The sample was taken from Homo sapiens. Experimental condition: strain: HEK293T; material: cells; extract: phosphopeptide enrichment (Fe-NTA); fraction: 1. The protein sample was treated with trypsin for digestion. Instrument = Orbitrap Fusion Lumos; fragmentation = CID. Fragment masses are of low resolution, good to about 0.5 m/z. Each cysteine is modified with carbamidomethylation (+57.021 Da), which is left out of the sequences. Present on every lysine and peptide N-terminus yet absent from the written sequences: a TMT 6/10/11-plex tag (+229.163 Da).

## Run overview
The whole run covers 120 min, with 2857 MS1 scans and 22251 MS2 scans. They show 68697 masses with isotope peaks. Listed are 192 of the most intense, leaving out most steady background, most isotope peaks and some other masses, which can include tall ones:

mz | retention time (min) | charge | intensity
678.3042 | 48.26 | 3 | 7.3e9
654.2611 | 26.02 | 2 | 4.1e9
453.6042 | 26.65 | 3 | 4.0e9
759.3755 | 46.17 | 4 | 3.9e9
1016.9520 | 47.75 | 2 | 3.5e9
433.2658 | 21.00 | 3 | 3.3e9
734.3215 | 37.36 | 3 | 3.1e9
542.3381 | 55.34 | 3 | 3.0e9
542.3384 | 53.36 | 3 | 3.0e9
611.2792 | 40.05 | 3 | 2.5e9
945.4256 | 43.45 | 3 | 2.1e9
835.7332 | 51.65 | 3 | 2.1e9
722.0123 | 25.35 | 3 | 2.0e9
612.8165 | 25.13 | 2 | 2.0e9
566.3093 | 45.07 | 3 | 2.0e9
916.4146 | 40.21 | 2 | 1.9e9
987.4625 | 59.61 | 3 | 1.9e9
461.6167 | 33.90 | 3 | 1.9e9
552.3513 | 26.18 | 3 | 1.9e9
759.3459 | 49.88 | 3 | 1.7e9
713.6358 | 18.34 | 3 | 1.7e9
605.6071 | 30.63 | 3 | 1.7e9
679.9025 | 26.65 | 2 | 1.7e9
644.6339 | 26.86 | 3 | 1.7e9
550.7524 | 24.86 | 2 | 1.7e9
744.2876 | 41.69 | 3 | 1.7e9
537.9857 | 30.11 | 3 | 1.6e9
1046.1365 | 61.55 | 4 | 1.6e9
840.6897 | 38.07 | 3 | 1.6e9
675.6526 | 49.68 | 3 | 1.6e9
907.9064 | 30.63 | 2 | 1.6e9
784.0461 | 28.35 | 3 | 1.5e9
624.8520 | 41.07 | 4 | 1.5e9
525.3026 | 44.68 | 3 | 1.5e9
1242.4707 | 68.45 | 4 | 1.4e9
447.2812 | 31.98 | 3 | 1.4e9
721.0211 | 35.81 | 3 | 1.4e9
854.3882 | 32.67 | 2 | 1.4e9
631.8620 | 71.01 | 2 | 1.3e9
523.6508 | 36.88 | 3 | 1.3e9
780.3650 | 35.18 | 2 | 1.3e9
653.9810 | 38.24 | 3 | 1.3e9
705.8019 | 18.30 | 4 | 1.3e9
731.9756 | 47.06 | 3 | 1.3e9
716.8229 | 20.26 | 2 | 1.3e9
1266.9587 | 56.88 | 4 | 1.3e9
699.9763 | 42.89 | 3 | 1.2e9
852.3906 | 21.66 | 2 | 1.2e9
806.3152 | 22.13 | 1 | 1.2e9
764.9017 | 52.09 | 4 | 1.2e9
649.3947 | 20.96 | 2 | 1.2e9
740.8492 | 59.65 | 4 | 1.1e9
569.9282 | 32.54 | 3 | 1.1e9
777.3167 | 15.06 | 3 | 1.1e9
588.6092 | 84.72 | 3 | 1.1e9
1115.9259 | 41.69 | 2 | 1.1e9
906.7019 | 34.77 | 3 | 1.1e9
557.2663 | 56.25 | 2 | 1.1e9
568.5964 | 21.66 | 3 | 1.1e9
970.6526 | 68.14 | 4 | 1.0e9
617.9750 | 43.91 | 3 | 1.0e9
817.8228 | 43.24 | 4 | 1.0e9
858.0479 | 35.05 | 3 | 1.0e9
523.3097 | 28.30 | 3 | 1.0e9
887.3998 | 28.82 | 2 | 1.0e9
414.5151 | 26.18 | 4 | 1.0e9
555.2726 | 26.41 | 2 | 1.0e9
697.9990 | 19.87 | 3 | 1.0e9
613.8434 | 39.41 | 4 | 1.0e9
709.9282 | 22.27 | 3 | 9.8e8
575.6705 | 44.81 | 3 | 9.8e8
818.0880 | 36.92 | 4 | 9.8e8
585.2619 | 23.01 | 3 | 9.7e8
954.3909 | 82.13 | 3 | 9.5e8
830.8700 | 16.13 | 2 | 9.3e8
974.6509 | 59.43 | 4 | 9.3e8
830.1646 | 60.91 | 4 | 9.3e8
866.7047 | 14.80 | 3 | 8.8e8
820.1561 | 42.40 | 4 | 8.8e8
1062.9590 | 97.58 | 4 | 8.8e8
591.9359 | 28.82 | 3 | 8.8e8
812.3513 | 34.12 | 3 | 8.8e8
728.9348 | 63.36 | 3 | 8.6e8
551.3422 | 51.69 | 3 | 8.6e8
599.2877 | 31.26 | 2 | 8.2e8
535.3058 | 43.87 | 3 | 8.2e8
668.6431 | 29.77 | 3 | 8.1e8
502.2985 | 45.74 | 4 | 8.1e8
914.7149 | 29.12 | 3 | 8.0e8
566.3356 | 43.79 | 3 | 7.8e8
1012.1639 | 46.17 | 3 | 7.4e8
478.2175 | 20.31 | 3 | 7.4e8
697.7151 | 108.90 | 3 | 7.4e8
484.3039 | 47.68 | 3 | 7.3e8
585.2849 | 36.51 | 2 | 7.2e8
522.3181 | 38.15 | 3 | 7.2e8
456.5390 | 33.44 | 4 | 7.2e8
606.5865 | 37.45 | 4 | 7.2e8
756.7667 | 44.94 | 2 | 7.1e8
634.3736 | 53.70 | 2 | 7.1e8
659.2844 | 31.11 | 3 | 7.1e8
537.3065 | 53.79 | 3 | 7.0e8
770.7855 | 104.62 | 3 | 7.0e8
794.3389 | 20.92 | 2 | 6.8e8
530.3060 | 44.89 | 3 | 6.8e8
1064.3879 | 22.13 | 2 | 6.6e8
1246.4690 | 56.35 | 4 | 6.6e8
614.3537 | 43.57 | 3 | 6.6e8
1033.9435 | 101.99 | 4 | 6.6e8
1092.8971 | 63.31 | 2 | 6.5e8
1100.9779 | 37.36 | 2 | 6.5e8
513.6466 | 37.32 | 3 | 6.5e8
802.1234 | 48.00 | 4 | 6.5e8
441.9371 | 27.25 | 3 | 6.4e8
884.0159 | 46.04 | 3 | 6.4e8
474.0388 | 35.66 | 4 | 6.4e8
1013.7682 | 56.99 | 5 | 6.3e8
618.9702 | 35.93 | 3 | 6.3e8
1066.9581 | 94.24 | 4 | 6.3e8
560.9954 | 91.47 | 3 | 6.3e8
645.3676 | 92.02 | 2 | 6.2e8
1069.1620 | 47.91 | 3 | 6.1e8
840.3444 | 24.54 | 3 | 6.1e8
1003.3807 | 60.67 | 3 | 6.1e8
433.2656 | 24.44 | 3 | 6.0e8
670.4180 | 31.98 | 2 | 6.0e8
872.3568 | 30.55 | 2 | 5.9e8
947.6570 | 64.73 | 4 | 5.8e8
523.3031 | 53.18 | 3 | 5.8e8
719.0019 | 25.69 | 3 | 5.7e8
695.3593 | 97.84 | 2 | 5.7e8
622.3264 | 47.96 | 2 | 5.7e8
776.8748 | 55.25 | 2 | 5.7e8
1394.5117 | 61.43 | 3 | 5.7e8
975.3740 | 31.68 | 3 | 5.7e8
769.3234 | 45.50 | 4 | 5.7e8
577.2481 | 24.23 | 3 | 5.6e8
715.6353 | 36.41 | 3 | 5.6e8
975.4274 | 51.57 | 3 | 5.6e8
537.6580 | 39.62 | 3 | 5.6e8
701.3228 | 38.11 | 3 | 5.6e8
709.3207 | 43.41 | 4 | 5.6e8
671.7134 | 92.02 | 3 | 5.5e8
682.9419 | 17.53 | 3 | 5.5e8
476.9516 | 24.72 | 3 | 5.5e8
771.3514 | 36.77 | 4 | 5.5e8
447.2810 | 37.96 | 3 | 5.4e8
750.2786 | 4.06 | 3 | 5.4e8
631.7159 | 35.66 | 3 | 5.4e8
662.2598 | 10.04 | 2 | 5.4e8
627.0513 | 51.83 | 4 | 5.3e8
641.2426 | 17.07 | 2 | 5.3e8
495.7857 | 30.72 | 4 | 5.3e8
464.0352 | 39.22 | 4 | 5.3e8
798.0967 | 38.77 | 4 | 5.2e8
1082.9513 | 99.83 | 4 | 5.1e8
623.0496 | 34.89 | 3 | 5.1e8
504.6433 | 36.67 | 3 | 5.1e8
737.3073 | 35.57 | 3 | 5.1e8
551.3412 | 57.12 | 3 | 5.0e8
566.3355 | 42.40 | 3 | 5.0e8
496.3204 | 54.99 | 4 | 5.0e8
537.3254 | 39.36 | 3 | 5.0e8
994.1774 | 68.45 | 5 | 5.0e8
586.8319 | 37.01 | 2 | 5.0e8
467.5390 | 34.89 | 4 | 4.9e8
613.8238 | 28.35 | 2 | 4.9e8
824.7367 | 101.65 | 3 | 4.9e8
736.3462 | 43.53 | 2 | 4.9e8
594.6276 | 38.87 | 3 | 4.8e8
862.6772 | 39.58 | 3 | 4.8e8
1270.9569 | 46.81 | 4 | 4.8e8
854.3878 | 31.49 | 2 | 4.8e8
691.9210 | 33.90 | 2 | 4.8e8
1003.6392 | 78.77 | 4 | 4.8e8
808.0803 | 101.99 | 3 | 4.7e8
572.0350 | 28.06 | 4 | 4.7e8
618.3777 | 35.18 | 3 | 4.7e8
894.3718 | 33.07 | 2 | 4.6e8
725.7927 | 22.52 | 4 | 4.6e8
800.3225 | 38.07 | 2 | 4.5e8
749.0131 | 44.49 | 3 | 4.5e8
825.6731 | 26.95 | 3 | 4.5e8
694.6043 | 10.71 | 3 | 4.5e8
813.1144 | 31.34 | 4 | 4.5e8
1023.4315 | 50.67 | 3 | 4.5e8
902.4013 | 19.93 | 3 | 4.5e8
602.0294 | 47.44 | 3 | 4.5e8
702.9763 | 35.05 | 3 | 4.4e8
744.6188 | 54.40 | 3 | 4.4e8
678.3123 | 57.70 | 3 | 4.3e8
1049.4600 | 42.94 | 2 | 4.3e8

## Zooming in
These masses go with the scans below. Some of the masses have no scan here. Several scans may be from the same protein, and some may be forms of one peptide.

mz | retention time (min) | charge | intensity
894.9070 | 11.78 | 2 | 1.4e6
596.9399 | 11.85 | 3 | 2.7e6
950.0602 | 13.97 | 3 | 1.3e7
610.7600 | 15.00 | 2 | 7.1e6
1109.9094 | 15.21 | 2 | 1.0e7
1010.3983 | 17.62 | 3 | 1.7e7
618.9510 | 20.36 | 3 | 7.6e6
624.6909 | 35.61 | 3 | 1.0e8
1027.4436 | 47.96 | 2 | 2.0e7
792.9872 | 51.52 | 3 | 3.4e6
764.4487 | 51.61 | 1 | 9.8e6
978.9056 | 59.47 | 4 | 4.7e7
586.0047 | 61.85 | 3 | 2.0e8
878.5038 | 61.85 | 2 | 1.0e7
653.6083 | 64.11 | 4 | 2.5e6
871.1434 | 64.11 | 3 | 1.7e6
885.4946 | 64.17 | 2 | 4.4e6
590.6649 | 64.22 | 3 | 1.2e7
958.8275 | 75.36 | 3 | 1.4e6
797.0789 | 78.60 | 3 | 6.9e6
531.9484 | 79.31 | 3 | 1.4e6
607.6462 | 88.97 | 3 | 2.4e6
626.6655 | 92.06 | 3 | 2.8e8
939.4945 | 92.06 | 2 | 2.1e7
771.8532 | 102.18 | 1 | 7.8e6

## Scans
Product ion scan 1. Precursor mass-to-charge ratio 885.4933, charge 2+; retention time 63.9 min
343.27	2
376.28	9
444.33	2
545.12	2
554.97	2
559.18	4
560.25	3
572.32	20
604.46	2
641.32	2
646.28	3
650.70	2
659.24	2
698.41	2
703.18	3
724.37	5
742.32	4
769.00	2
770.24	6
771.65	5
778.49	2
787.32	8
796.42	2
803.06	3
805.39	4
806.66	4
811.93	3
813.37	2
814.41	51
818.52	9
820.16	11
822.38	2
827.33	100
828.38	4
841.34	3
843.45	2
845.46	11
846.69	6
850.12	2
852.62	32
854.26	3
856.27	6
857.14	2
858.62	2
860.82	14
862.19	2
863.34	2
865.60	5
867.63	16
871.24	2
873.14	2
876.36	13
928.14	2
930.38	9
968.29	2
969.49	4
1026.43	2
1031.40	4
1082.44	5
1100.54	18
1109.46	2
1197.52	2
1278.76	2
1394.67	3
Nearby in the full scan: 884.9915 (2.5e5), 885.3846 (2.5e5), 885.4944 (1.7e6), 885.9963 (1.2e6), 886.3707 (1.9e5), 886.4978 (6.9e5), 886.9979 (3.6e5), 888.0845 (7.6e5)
Assignment: LTTTGQVTS(ph)PVK
Confidence: 90%
Other contenders: LTTTGQVT(ph)SPVK [5%]
From: DNA ligase 3 (LIG3, P49916)
Annotated peaks (first sequence): [(376.28, "y1"), (572.32, "y3"), (545.12, "b3"), (646.28, "b4"), (703.18, "b5"), (930.38, "b7"), (1031.40, "b8"), (1394.67, "b11"), (641.32, "y4-98"), (742.32, "y5-98"), (841.34, "y6-98"), (969.49, "y7-98"), (1026.43, "y8-98"), (813.37, "b6-18"), (814.41, "b6-17"), (1100.54, "b9-98"), (1197.52, "b10-98"), (876.36, "precursor-18(2+)")]

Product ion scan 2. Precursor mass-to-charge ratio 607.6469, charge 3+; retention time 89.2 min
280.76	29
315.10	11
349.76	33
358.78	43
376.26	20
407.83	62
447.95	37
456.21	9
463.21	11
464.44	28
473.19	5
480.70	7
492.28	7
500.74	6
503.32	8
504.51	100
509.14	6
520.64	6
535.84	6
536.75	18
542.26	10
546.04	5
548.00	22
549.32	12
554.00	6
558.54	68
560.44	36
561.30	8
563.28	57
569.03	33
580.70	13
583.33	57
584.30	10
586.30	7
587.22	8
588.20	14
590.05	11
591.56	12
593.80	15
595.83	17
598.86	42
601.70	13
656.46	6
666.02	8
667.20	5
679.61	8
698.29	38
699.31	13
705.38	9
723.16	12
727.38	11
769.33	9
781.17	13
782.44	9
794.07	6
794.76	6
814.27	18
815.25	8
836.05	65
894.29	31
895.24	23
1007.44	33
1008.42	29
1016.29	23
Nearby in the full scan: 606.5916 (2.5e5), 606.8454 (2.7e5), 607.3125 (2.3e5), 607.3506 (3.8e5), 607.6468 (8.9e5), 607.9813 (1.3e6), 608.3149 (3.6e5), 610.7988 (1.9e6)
Assignment: AAMYDIISS(ph)PSK
Confidence: 98%
From: Nipped-B-like protein (NIPBL, Q6KC79)
Annotated peaks: [(376.26, "y1"), (463.21, "y2"), (560.44, "y3"), (280.76, "y3(2+)"), (727.38, "y4"), (814.27, "y5"), (407.83, "y5(2+)"), (464.44, "y6(2+)"), (520.64, "y7(2+)"), (503.32, "b3"), (781.17, "b5"), (894.29, "b6"), (447.95, "b6(2+)"), (1007.44, "b7"), (504.51, "b7(2+)"), (548.00, "b8(2+)"), (679.61, "b10(2+)"), (723.16, "b11(2+)"), (542.26, "y3-18"), (358.78, "y5-98(2+)"), (601.70, "precursor-18(3+)"), (561.30, "y3 iso1"), (815.25, "y5 iso1")]

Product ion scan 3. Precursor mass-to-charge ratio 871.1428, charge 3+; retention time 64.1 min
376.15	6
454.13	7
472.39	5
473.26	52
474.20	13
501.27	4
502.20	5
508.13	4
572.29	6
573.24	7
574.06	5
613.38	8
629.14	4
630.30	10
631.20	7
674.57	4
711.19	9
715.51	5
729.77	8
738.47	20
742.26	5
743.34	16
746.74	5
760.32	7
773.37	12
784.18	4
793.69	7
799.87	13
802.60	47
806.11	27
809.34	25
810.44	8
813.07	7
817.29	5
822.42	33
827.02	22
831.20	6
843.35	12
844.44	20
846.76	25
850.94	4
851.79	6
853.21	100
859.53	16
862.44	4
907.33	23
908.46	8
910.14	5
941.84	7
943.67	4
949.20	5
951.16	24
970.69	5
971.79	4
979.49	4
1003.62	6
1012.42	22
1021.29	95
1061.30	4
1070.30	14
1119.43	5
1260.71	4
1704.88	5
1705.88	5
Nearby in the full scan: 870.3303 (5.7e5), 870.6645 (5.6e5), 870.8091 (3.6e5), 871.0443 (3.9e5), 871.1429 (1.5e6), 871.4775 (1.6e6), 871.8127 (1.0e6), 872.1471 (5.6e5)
Assignment: KTEVVMNSQQTPVGT(ph)PK
Confidence: 99%
From: Paralemmin-1 (PALM, O75781)
Annotated peaks: [(376.15, "y1"), (473.26, "y2"), (711.19, "y4"), (907.33, "y6"), (454.13, "y6(2+)"), (817.29, "b3"), (1260.71, "b7"), (674.57, "b8(2+)"), (738.47, "b9(2+)"), (802.60, "b10(2+)"), (1704.88, "b11"), (853.21, "b11(2+)"), (951.16, "b13(2+)"), (979.49, "b14(2+)"), (1070.30, "b15(2+)"), (613.38, "y4-98"), (809.34, "y6-98"), (1119.43, "y8-17"), (799.87, "y13-98(2+)"), (1021.29, "b15-98(2+)"), (844.44, "b11-17(2+) or b11-18(2+)"), (474.20, "y2 iso1"), (908.46, "y6 iso1"), (1705.88, "b11 iso1")]

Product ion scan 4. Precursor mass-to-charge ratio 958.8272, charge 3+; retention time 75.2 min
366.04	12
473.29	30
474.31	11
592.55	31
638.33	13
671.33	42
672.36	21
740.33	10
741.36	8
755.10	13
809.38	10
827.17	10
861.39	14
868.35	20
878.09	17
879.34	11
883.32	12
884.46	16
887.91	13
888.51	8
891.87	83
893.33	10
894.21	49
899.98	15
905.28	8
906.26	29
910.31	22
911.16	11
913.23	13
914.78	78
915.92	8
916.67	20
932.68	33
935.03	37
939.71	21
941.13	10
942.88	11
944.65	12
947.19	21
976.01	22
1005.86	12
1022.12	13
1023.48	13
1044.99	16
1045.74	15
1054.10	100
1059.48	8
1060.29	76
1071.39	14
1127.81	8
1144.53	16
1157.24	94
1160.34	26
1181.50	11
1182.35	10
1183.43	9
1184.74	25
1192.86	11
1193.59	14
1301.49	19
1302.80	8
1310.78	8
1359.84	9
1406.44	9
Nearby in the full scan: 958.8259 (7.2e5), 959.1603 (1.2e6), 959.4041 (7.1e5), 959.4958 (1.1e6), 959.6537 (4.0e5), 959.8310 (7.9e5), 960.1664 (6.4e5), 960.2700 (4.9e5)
Assignment: FSGFSAKPNNSGEAPSS(ph)PTPK
Confidence: 80%
Other contenders: FSGFSAKPNNSGEAPS(ph)SPTPK [20%]
From: DNA ligase 3 (LIG3, P49916)
Annotated peaks (first sequence): [(473.29, "y2"), (671.33, "y4"), (1060.29, "y16(2+)"), (592.55, "b7(2+)"), (755.10, "b10(2+)"), (827.17, "b12(2+)"), (891.87, "b13(2+)"), (1157.24, "y19-98(2+)"), (976.01, "b15(2+) or y15-98(2+)"), (474.31, "y2 iso1"), (672.36, "y4 iso1")]

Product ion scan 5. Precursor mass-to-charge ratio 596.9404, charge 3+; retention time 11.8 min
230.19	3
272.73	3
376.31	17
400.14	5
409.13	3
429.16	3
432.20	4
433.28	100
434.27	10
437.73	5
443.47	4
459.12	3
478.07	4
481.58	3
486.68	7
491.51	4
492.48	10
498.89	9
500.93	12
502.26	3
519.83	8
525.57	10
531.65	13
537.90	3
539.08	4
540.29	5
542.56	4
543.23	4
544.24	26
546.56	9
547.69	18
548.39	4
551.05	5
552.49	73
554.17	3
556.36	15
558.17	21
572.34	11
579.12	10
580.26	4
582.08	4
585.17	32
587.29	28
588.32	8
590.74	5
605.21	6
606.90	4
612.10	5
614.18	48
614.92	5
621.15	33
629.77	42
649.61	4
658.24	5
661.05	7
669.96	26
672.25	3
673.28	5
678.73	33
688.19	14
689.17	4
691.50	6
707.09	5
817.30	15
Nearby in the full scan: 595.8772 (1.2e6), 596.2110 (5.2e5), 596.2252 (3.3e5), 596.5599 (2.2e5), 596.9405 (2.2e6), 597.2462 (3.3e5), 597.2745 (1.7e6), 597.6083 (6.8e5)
Assignment: DGGQTES(ph)NEEGK
Confidence: 99%
From: Ubiquitin-associated protein 2-like (UBAP2L, Q14157)
Annotated peaks: [(376.31, "y1"), (433.28, "y2"), (691.50, "y4"), (486.68, "y6(2+)"), (587.29, "b4"), (688.19, "b5"), (817.30, "b6"), (614.18, "b9(2+)"), (678.73, "b10(2+)"), (544.24, "y3-18"), (437.73, "y6-98(2+)"), (502.26, "y7-98(2+)"), (500.93, "b8-98(2+)"), (629.77, "b10-98(2+)"), (669.96, "b10-18(2+)"), (658.24, "b11-98(2+)"), (434.27, "y2 iso1"), (588.32, "b4 iso1"), (689.17, "b5 iso1")]

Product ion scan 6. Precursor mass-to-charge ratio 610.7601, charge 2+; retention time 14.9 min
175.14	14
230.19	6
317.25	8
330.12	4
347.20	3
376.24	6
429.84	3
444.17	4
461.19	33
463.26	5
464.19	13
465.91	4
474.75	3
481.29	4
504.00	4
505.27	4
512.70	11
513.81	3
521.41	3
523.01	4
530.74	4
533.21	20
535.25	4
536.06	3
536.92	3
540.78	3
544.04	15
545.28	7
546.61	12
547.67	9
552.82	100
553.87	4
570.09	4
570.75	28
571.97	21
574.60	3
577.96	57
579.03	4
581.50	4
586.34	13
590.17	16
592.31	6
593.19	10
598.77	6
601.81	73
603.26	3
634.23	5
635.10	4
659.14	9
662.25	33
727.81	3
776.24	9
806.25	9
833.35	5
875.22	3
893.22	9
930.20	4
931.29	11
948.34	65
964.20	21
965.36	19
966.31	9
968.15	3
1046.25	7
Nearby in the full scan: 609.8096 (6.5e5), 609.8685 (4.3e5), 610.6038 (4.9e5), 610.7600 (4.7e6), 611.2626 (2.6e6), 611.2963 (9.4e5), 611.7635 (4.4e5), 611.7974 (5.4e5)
Assignment: SFS(ph)ENGDR
Confidence: 98%
From: mRNA decay activator protein ZFP36L2 (ZFP36L2, P47974)
Annotated peaks: [(175.14, "y1"), (347.20, "y3"), (461.19, "y4"), (590.17, "y5"), (317.25, "b1"), (464.19, "b2"), (931.29, "b6"), (1046.25, "b7"), (659.14, "y6-98"), (806.25, "y7-98"), (533.21, "b3-98"), (662.25, "b4-98"), (776.24, "b5-98"), (833.35, "b6-98"), (948.34, "b7-98"), (603.26, "a3"), (601.81, "precursor-18(2+)")]

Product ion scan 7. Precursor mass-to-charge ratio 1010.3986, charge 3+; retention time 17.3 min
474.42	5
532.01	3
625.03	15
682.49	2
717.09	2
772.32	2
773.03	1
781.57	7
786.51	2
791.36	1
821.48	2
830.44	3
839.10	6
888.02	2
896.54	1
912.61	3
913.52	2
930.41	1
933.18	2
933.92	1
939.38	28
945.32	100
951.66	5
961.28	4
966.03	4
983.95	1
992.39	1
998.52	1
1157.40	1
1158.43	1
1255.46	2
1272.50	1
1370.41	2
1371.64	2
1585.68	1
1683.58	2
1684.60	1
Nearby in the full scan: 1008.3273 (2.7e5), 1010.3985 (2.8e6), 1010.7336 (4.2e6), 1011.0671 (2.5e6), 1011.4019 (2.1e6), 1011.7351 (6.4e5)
Assignment: NNTAAET(ph)EDDES(ph)DGEDRGGGTSGSLR
Confidence: 55%
Other contenders: NNT(ph)AAETEDDES(ph)DGEDRGGGTSGSLR [35%]
From: Nipped-B-like protein (NIPBL, Q6KC79)
Annotated peaks (first sequence): [(474.42, "y10(2+)"), (532.01, "y11(2+)"), (625.03, "y13(2+)"), (682.49, "y14(2+)"), (888.02, "y17(2+)"), (945.32, "y18(2+)"), (1370.41, "b10"), (717.09, "y15-98(2+)"), (781.57, "y16-98(2+)"), (839.10, "y17-98(2+)"), (961.28, "y19-98(2+)"), (1272.50, "b10-98"), (1683.58, "b13-98"), (1684.60, "b13-98 iso1")]

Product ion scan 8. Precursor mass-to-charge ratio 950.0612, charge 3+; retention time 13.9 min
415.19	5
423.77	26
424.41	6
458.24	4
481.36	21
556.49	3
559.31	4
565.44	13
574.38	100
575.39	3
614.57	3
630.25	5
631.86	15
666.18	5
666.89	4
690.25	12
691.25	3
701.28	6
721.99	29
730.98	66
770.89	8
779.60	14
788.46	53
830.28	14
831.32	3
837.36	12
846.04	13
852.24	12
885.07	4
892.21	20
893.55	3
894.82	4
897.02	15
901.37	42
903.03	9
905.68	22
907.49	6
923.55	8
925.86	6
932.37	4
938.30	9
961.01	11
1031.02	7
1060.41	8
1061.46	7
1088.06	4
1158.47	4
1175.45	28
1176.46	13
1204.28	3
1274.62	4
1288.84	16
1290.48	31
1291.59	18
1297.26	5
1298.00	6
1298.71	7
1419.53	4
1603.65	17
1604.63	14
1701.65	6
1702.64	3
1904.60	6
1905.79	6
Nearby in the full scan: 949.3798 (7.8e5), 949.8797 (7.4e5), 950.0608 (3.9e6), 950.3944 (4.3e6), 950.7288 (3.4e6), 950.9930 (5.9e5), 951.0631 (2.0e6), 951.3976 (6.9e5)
Assignment: NNTAAETEDDES(ph)DGEDRGGGTSGVR
Confidence: 99%
From: a variant or close relative of Nipped-B-like protein (NIPBL, Q6KC79)
Annotated peaks: [(690.25, "y8"), (423.77, "y9(2+)"), (481.36, "y10(2+)"), (574.38, "y12(2+)"), (631.86, "y13(2+)"), (779.60, "y15(2+)"), (837.36, "y16(2+)"), (894.82, "y17(2+)"), (458.24, "b2"), (559.31, "b3"), (630.25, "b4"), (701.28, "b5"), (830.28, "b6"), (1060.41, "b8"), (1175.45, "b9"), (1290.48, "b10"), (1419.53, "b11"), (1701.65, "b13"), (666.18, "y14-98(2+)"), (730.98, "y15-98(2+)"), (770.89, "y15-18(2+)"), (788.46, "y16-98(2+)"), (846.04, "y17-98(2+)"), (961.01, "y19-98(2+)"), (1158.47, "b9-17"), (1603.65, "b13-98"), (1904.60, "b16-98"), (1031.02, "b17-98(2+)"), (1088.06, "b19-98(2+)"), (1288.84, "b24-98(2+)"), (691.25, "y8 iso1"), (831.32, "b6 iso1"), (1061.46, "b8 iso1"), (1176.46, "b9 iso1"), (1291.59, "b10 iso1"), (1604.63, "b13-98 iso1"), (1702.64, "b13 iso1"), (1905.79, "b16-98 iso1")]

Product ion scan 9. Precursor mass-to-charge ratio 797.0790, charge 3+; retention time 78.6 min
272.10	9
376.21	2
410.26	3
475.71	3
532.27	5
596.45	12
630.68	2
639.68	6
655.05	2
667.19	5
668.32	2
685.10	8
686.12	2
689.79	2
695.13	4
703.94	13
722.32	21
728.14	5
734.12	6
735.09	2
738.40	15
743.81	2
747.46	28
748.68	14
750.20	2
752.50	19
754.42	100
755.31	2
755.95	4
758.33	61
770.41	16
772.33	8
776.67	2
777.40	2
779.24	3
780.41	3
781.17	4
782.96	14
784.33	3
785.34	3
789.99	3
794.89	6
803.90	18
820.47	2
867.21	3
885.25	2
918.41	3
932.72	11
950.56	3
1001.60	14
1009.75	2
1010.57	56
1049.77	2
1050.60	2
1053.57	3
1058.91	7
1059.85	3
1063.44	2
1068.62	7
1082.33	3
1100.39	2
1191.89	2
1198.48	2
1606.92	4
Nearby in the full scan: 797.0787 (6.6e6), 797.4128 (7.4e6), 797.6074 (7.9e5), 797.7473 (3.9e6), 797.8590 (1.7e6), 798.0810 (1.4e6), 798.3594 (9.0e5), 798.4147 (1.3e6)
Assignment: GSRPPLILQSQSLPCSS(ph)PR
Confidence: 95%
From: Nipped-B-like protein (NIPBL, Q6KC79)
Annotated peaks: [(272.10, "y2"), (782.96, "y6"), (1198.48, "y10"), (950.56, "b7"), (475.71, "b7(2+)"), (532.27, "b8(2+)"), (596.45, "b9(2+)"), (703.94, "b11(2+)"), (747.46, "b12(2+)"), (1606.92, "b13"), (803.90, "b13(2+)"), (932.72, "b15(2+)"), (885.25, "y8-98"), (1100.39, "y10-98"), (728.14, "y13-98(2+)"), (784.33, "y14-98(2+)"), (820.47, "b6-17"), (738.40, "b12-18(2+)"), (1010.57, "b17-98(2+)"), (1050.60, "b17-18(2+)")]

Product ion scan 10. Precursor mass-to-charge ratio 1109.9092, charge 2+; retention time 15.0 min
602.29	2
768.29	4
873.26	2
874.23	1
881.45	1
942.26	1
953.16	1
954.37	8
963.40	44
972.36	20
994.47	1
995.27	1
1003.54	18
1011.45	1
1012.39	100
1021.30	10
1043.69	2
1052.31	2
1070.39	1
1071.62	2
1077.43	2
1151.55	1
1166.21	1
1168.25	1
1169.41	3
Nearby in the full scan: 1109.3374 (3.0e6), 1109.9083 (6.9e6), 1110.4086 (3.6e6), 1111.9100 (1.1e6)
Assignment: ENES(ph)S(ph)DSEEEVS(ph)RPR
Confidence: 35%
Other contenders: ENES(ph)SDS(ph)EEEVS(ph)RPR [20%]; ENESS(ph)DS(ph)EEEVS(ph)RPR [15%]; ENES(ph)S(ph)DS(ph)EEEVSRPR [10%]
From: Nipped-B-like protein (NIPBL, Q6KC79)
Annotated peaks (first sequence): [(1169.41, "b8-98")]

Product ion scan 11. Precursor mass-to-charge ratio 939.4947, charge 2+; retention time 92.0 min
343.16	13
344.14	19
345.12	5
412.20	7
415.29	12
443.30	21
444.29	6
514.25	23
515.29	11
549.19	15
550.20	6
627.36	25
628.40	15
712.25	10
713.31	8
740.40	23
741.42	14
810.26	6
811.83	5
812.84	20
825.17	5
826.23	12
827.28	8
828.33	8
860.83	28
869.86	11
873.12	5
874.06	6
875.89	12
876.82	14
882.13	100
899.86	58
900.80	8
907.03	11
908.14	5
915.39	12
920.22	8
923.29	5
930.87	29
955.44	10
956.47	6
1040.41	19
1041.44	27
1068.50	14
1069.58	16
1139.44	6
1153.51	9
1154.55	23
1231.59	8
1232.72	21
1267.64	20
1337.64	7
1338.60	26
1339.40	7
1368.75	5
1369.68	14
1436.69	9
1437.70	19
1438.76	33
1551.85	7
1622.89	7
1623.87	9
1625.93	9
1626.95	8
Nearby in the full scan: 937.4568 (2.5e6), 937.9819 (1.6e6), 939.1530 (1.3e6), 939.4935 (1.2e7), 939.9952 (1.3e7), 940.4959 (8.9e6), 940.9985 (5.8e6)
Assignment: NVALLSQLYHS(ph)PAR
Confidence: 99%
From: ELAV-like protein 1 (ELAVL1, Q15717)
Annotated peaks: [(343.16, "y3"), (810.26, "y6"), (923.29, "y7"), (344.14, "b1"), (443.30, "b2"), (514.25, "b3"), (627.36, "b4"), (740.40, "b5"), (955.44, "b7"), (1068.50, "b8"), (1231.59, "b9"), (1368.75, "b10"), (412.20, "y4-98"), (549.19, "y5-98"), (712.25, "y6-98"), (1040.41, "y9-98"), (1153.51, "y10-98"), (1337.64, "y12-98"), (1436.69, "y13-98"), (1437.70, "b11-98"), (415.29, "a2"), (444.29, "b2 iso1"), (550.20, "y5-98 iso1"), (741.42, "b5 iso1"), (956.47, "b7 iso1")]

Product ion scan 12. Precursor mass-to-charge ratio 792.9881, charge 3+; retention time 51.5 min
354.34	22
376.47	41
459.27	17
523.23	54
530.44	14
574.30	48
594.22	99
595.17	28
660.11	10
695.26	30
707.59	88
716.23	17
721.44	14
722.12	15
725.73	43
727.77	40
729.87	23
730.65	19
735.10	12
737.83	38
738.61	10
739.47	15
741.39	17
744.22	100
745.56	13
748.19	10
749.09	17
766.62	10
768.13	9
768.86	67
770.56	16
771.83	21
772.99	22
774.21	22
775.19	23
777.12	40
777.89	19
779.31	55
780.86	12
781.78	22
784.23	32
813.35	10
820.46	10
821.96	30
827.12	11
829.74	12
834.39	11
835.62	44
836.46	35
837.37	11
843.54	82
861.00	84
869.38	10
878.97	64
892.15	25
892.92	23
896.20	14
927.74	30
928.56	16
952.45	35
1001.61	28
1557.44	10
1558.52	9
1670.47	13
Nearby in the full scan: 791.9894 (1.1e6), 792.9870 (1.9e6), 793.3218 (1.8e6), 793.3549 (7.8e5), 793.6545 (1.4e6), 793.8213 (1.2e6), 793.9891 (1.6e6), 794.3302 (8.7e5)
Assignment: none found

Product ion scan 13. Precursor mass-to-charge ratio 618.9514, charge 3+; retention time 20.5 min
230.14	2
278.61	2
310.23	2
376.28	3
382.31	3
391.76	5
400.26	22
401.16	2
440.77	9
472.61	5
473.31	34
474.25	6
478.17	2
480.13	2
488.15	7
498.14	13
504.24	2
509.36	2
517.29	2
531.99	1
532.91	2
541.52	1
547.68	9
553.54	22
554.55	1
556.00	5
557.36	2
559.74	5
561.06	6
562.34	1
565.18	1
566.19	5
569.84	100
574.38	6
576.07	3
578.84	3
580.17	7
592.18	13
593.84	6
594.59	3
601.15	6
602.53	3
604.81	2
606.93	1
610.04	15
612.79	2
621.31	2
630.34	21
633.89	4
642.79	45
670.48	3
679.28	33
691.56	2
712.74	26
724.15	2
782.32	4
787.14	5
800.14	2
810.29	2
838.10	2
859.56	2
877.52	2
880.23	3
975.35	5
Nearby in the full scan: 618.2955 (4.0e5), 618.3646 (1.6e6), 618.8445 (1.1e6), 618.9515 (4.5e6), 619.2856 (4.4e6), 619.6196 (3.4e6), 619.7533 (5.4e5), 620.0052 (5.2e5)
Assignment: ST(ph)PENHPET(ph)PK
Confidence: 70%
Other contenders: S(ph)TPENHPET(ph)PK [30%]
From: Nipped-B-like protein (NIPBL, Q6KC79)
Annotated peaks (first sequence): [(376.28, "y1"), (473.31, "y2"), (440.77, "y5(2+)"), (509.36, "y6(2+)"), (566.19, "y7(2+)"), (679.28, "y9(2+)"), (498.14, "b2"), (724.15, "b4"), (975.35, "b6"), (278.61, "y3-98(2+)"), (782.32, "y5-98"), (391.76, "y5-98(2+)"), (630.34, "y9-98(2+)"), (400.26, "b2-98"), (592.18, "b8-18(2+)"), (642.79, "b9-98(2+)"), (401.16, "b2-98 iso1"), (474.25, "y2 iso1")]

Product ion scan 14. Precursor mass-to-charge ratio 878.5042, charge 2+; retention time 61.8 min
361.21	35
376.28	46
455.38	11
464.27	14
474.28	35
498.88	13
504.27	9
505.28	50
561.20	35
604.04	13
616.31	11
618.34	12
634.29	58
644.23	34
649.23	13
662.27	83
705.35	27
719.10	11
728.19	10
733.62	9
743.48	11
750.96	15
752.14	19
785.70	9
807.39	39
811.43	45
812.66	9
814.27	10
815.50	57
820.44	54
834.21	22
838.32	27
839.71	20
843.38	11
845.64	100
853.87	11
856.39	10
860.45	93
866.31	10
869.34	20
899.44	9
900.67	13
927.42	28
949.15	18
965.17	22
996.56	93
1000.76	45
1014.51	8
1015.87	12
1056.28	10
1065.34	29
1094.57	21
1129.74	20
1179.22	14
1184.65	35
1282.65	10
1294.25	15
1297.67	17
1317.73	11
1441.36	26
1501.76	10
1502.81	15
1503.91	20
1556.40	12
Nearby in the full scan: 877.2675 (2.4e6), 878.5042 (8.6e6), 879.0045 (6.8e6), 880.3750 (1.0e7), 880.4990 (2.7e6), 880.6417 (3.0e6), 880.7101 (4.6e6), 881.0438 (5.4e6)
Assignment: MISTPS(ph)PKK
Confidence: 95%
From: Nuclear cap-binding protein subunit 3 (NCBP3, Q53F19)
Annotated peaks: [(376.28, "y1"), (733.62, "y2"), (1094.57, "y5"), (1282.65, "y7"), (361.21, "b1"), (474.28, "b2"), (561.20, "b3"), (662.27, "b4"), (996.56, "y5-98"), (498.88, "y5-98(2+)"), (1184.65, "y7-98"), (869.34, "precursor-18(2+)")]

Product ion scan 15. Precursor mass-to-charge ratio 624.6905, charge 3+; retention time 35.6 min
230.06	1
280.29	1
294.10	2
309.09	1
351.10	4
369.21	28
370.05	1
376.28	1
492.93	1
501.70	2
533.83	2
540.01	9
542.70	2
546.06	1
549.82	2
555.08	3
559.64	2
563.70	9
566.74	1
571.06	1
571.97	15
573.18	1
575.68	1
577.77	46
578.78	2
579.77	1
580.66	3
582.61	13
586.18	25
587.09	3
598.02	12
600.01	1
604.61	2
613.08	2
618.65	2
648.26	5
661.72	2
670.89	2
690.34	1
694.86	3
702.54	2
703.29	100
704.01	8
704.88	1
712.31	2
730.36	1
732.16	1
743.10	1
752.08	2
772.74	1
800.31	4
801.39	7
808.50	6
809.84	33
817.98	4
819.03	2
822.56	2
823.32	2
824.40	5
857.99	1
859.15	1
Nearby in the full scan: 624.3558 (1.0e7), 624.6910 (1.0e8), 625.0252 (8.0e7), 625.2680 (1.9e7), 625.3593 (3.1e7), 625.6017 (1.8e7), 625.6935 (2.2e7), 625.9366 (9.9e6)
Assignment: KPNATRPVT(ph)PPR
Confidence: 40%
From: Serine/threonine-protein phosphatase PP1-gamma catalytic subunit (PPP1CC, P36873), if the peptide is right
Annotated peaks: [(369.21, "y3"), (563.70, "b6(2+)"), (648.26, "y6-98"), (703.29, "b9-98(2+)"), (752.08, "b10-98(2+)"), (586.18, "y10-18(2+) or y10-17(2+)"), (370.05, "y3 iso1")]

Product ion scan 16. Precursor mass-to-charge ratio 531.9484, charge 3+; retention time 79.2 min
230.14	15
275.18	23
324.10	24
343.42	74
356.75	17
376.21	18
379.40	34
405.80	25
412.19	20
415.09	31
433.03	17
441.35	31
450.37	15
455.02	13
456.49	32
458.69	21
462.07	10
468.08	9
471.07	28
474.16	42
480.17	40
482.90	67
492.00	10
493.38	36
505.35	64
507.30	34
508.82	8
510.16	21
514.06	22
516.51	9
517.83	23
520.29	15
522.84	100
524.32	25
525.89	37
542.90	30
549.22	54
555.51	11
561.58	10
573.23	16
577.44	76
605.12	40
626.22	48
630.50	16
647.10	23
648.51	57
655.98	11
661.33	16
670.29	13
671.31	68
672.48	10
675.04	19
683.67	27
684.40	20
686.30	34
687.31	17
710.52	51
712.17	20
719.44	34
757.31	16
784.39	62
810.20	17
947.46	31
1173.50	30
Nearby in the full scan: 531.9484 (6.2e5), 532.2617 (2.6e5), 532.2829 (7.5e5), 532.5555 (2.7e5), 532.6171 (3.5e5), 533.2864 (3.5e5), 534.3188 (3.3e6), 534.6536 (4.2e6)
Relative to scan 11, this peptide measures about 284.15 Da lighter. The peaks in common include scan 11's y6. Moved by the same mass: that scan's b5 to 456.49 (b2 here), b7 to 671.31 (b4 here), b8 to 784.39 (b5 here), b9 to 947.46 (b6 here).
Assignment: LLSQLYHS(ph)PAR
Confidence: 99%
From: ELAV-like protein 1 (ELAVL1, Q15717)
Annotated peaks: [(510.16, "y4"), (647.10, "y5"), (324.10, "y5(2+)"), (810.20, "y6"), (405.80, "y6(2+)"), (456.49, "b2"), (671.31, "b4"), (784.39, "b5"), (947.46, "b6"), (474.16, "b6(2+)"), (542.90, "b7(2+)"), (675.04, "b9(2+)"), (710.52, "b10(2+)"), (275.18, "y5-98(2+)"), (356.75, "y6-98(2+)"), (661.33, "b10-98(2+)"), (343.42, "y3 or b1"), (577.44, "b8-98(2+) or y10-98(2+)"), (672.48, "b4 iso1")]

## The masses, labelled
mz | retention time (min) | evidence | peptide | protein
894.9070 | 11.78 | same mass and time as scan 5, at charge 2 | DGGQTES(ph)NEEGK | UBAP2L
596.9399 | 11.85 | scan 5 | DGGQTES(ph)NEEGK | UBAP2L
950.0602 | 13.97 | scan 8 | NNTAAETEDDES(ph)DGEDRGGGTSGVR | a variant or close relative of NIPBL
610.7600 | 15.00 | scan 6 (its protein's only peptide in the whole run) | SFS(ph)ENGDR | ZFP36L2 (rests on one peptide)
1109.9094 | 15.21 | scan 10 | ENES(ph)S(ph)DSEEEVS(ph)RPR (site uncertain) | NIPBL
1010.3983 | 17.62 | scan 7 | NNTAAET(ph)EDDES(ph)DGEDRGGGTSGSLR (site uncertain) | NIPBL
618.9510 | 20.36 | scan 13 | ST(ph)PENHPET(ph)PK (site uncertain) | NIPBL
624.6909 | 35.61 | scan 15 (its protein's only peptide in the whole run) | KPNATRPVT(ph)PPR (only a guess) | PPP1CC, if the peptide is right (rests on one peptide)
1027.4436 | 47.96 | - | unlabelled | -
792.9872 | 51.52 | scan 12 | unlabelled | -
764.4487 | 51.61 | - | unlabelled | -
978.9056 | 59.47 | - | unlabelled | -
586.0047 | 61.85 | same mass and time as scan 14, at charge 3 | MISTPS(ph)PKK | NCBP3
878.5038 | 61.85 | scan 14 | MISTPS(ph)PKK | NCBP3
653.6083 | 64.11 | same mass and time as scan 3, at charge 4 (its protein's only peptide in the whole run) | KTEVVMNSQQTPVGT(ph)PK | PALM (rests on one peptide)
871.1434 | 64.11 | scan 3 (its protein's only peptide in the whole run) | KTEVVMNSQQTPVGT(ph)PK | PALM (rests on one peptide)
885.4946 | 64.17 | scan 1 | LTTTGQVTS(ph)PVK (site uncertain) | LIG3
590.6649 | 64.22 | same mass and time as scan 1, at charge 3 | LTTTGQVTS(ph)PVK (site uncertain) | LIG3
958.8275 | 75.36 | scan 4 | FSGFSAKPNNSGEAPSS(ph)PTPK (site uncertain) | LIG3
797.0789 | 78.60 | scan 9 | GSRPPLILQSQSLPCSS(ph)PR | NIPBL
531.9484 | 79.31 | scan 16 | LLSQLYHS(ph)PAR | ELAVL1
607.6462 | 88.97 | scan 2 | AAMYDIISS(ph)PSK | NIPBL
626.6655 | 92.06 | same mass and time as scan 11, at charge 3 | NVALLSQLYHS(ph)PAR | ELAVL1
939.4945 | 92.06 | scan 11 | NVALLSQLYHS(ph)PAR | ELAVL1
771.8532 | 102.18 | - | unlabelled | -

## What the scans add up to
- Scans 1 and 4: 2 peptides of DNA ligase 3 (LIG3, P49916). These scans cover residues 202-213 and 226-246 of its 1009 residues.
- Scans 2, 7, 8, 9, 10 and 13: 6 peptides of Nipped-B-like protein (NIPBL, Q6KC79) or of its close relatives.
- Scans 11 and 16: 2 peptides of ELAV-like protein 1 (ELAVL1, Q15717). These scans cover residues 192-205 of its 326 residues.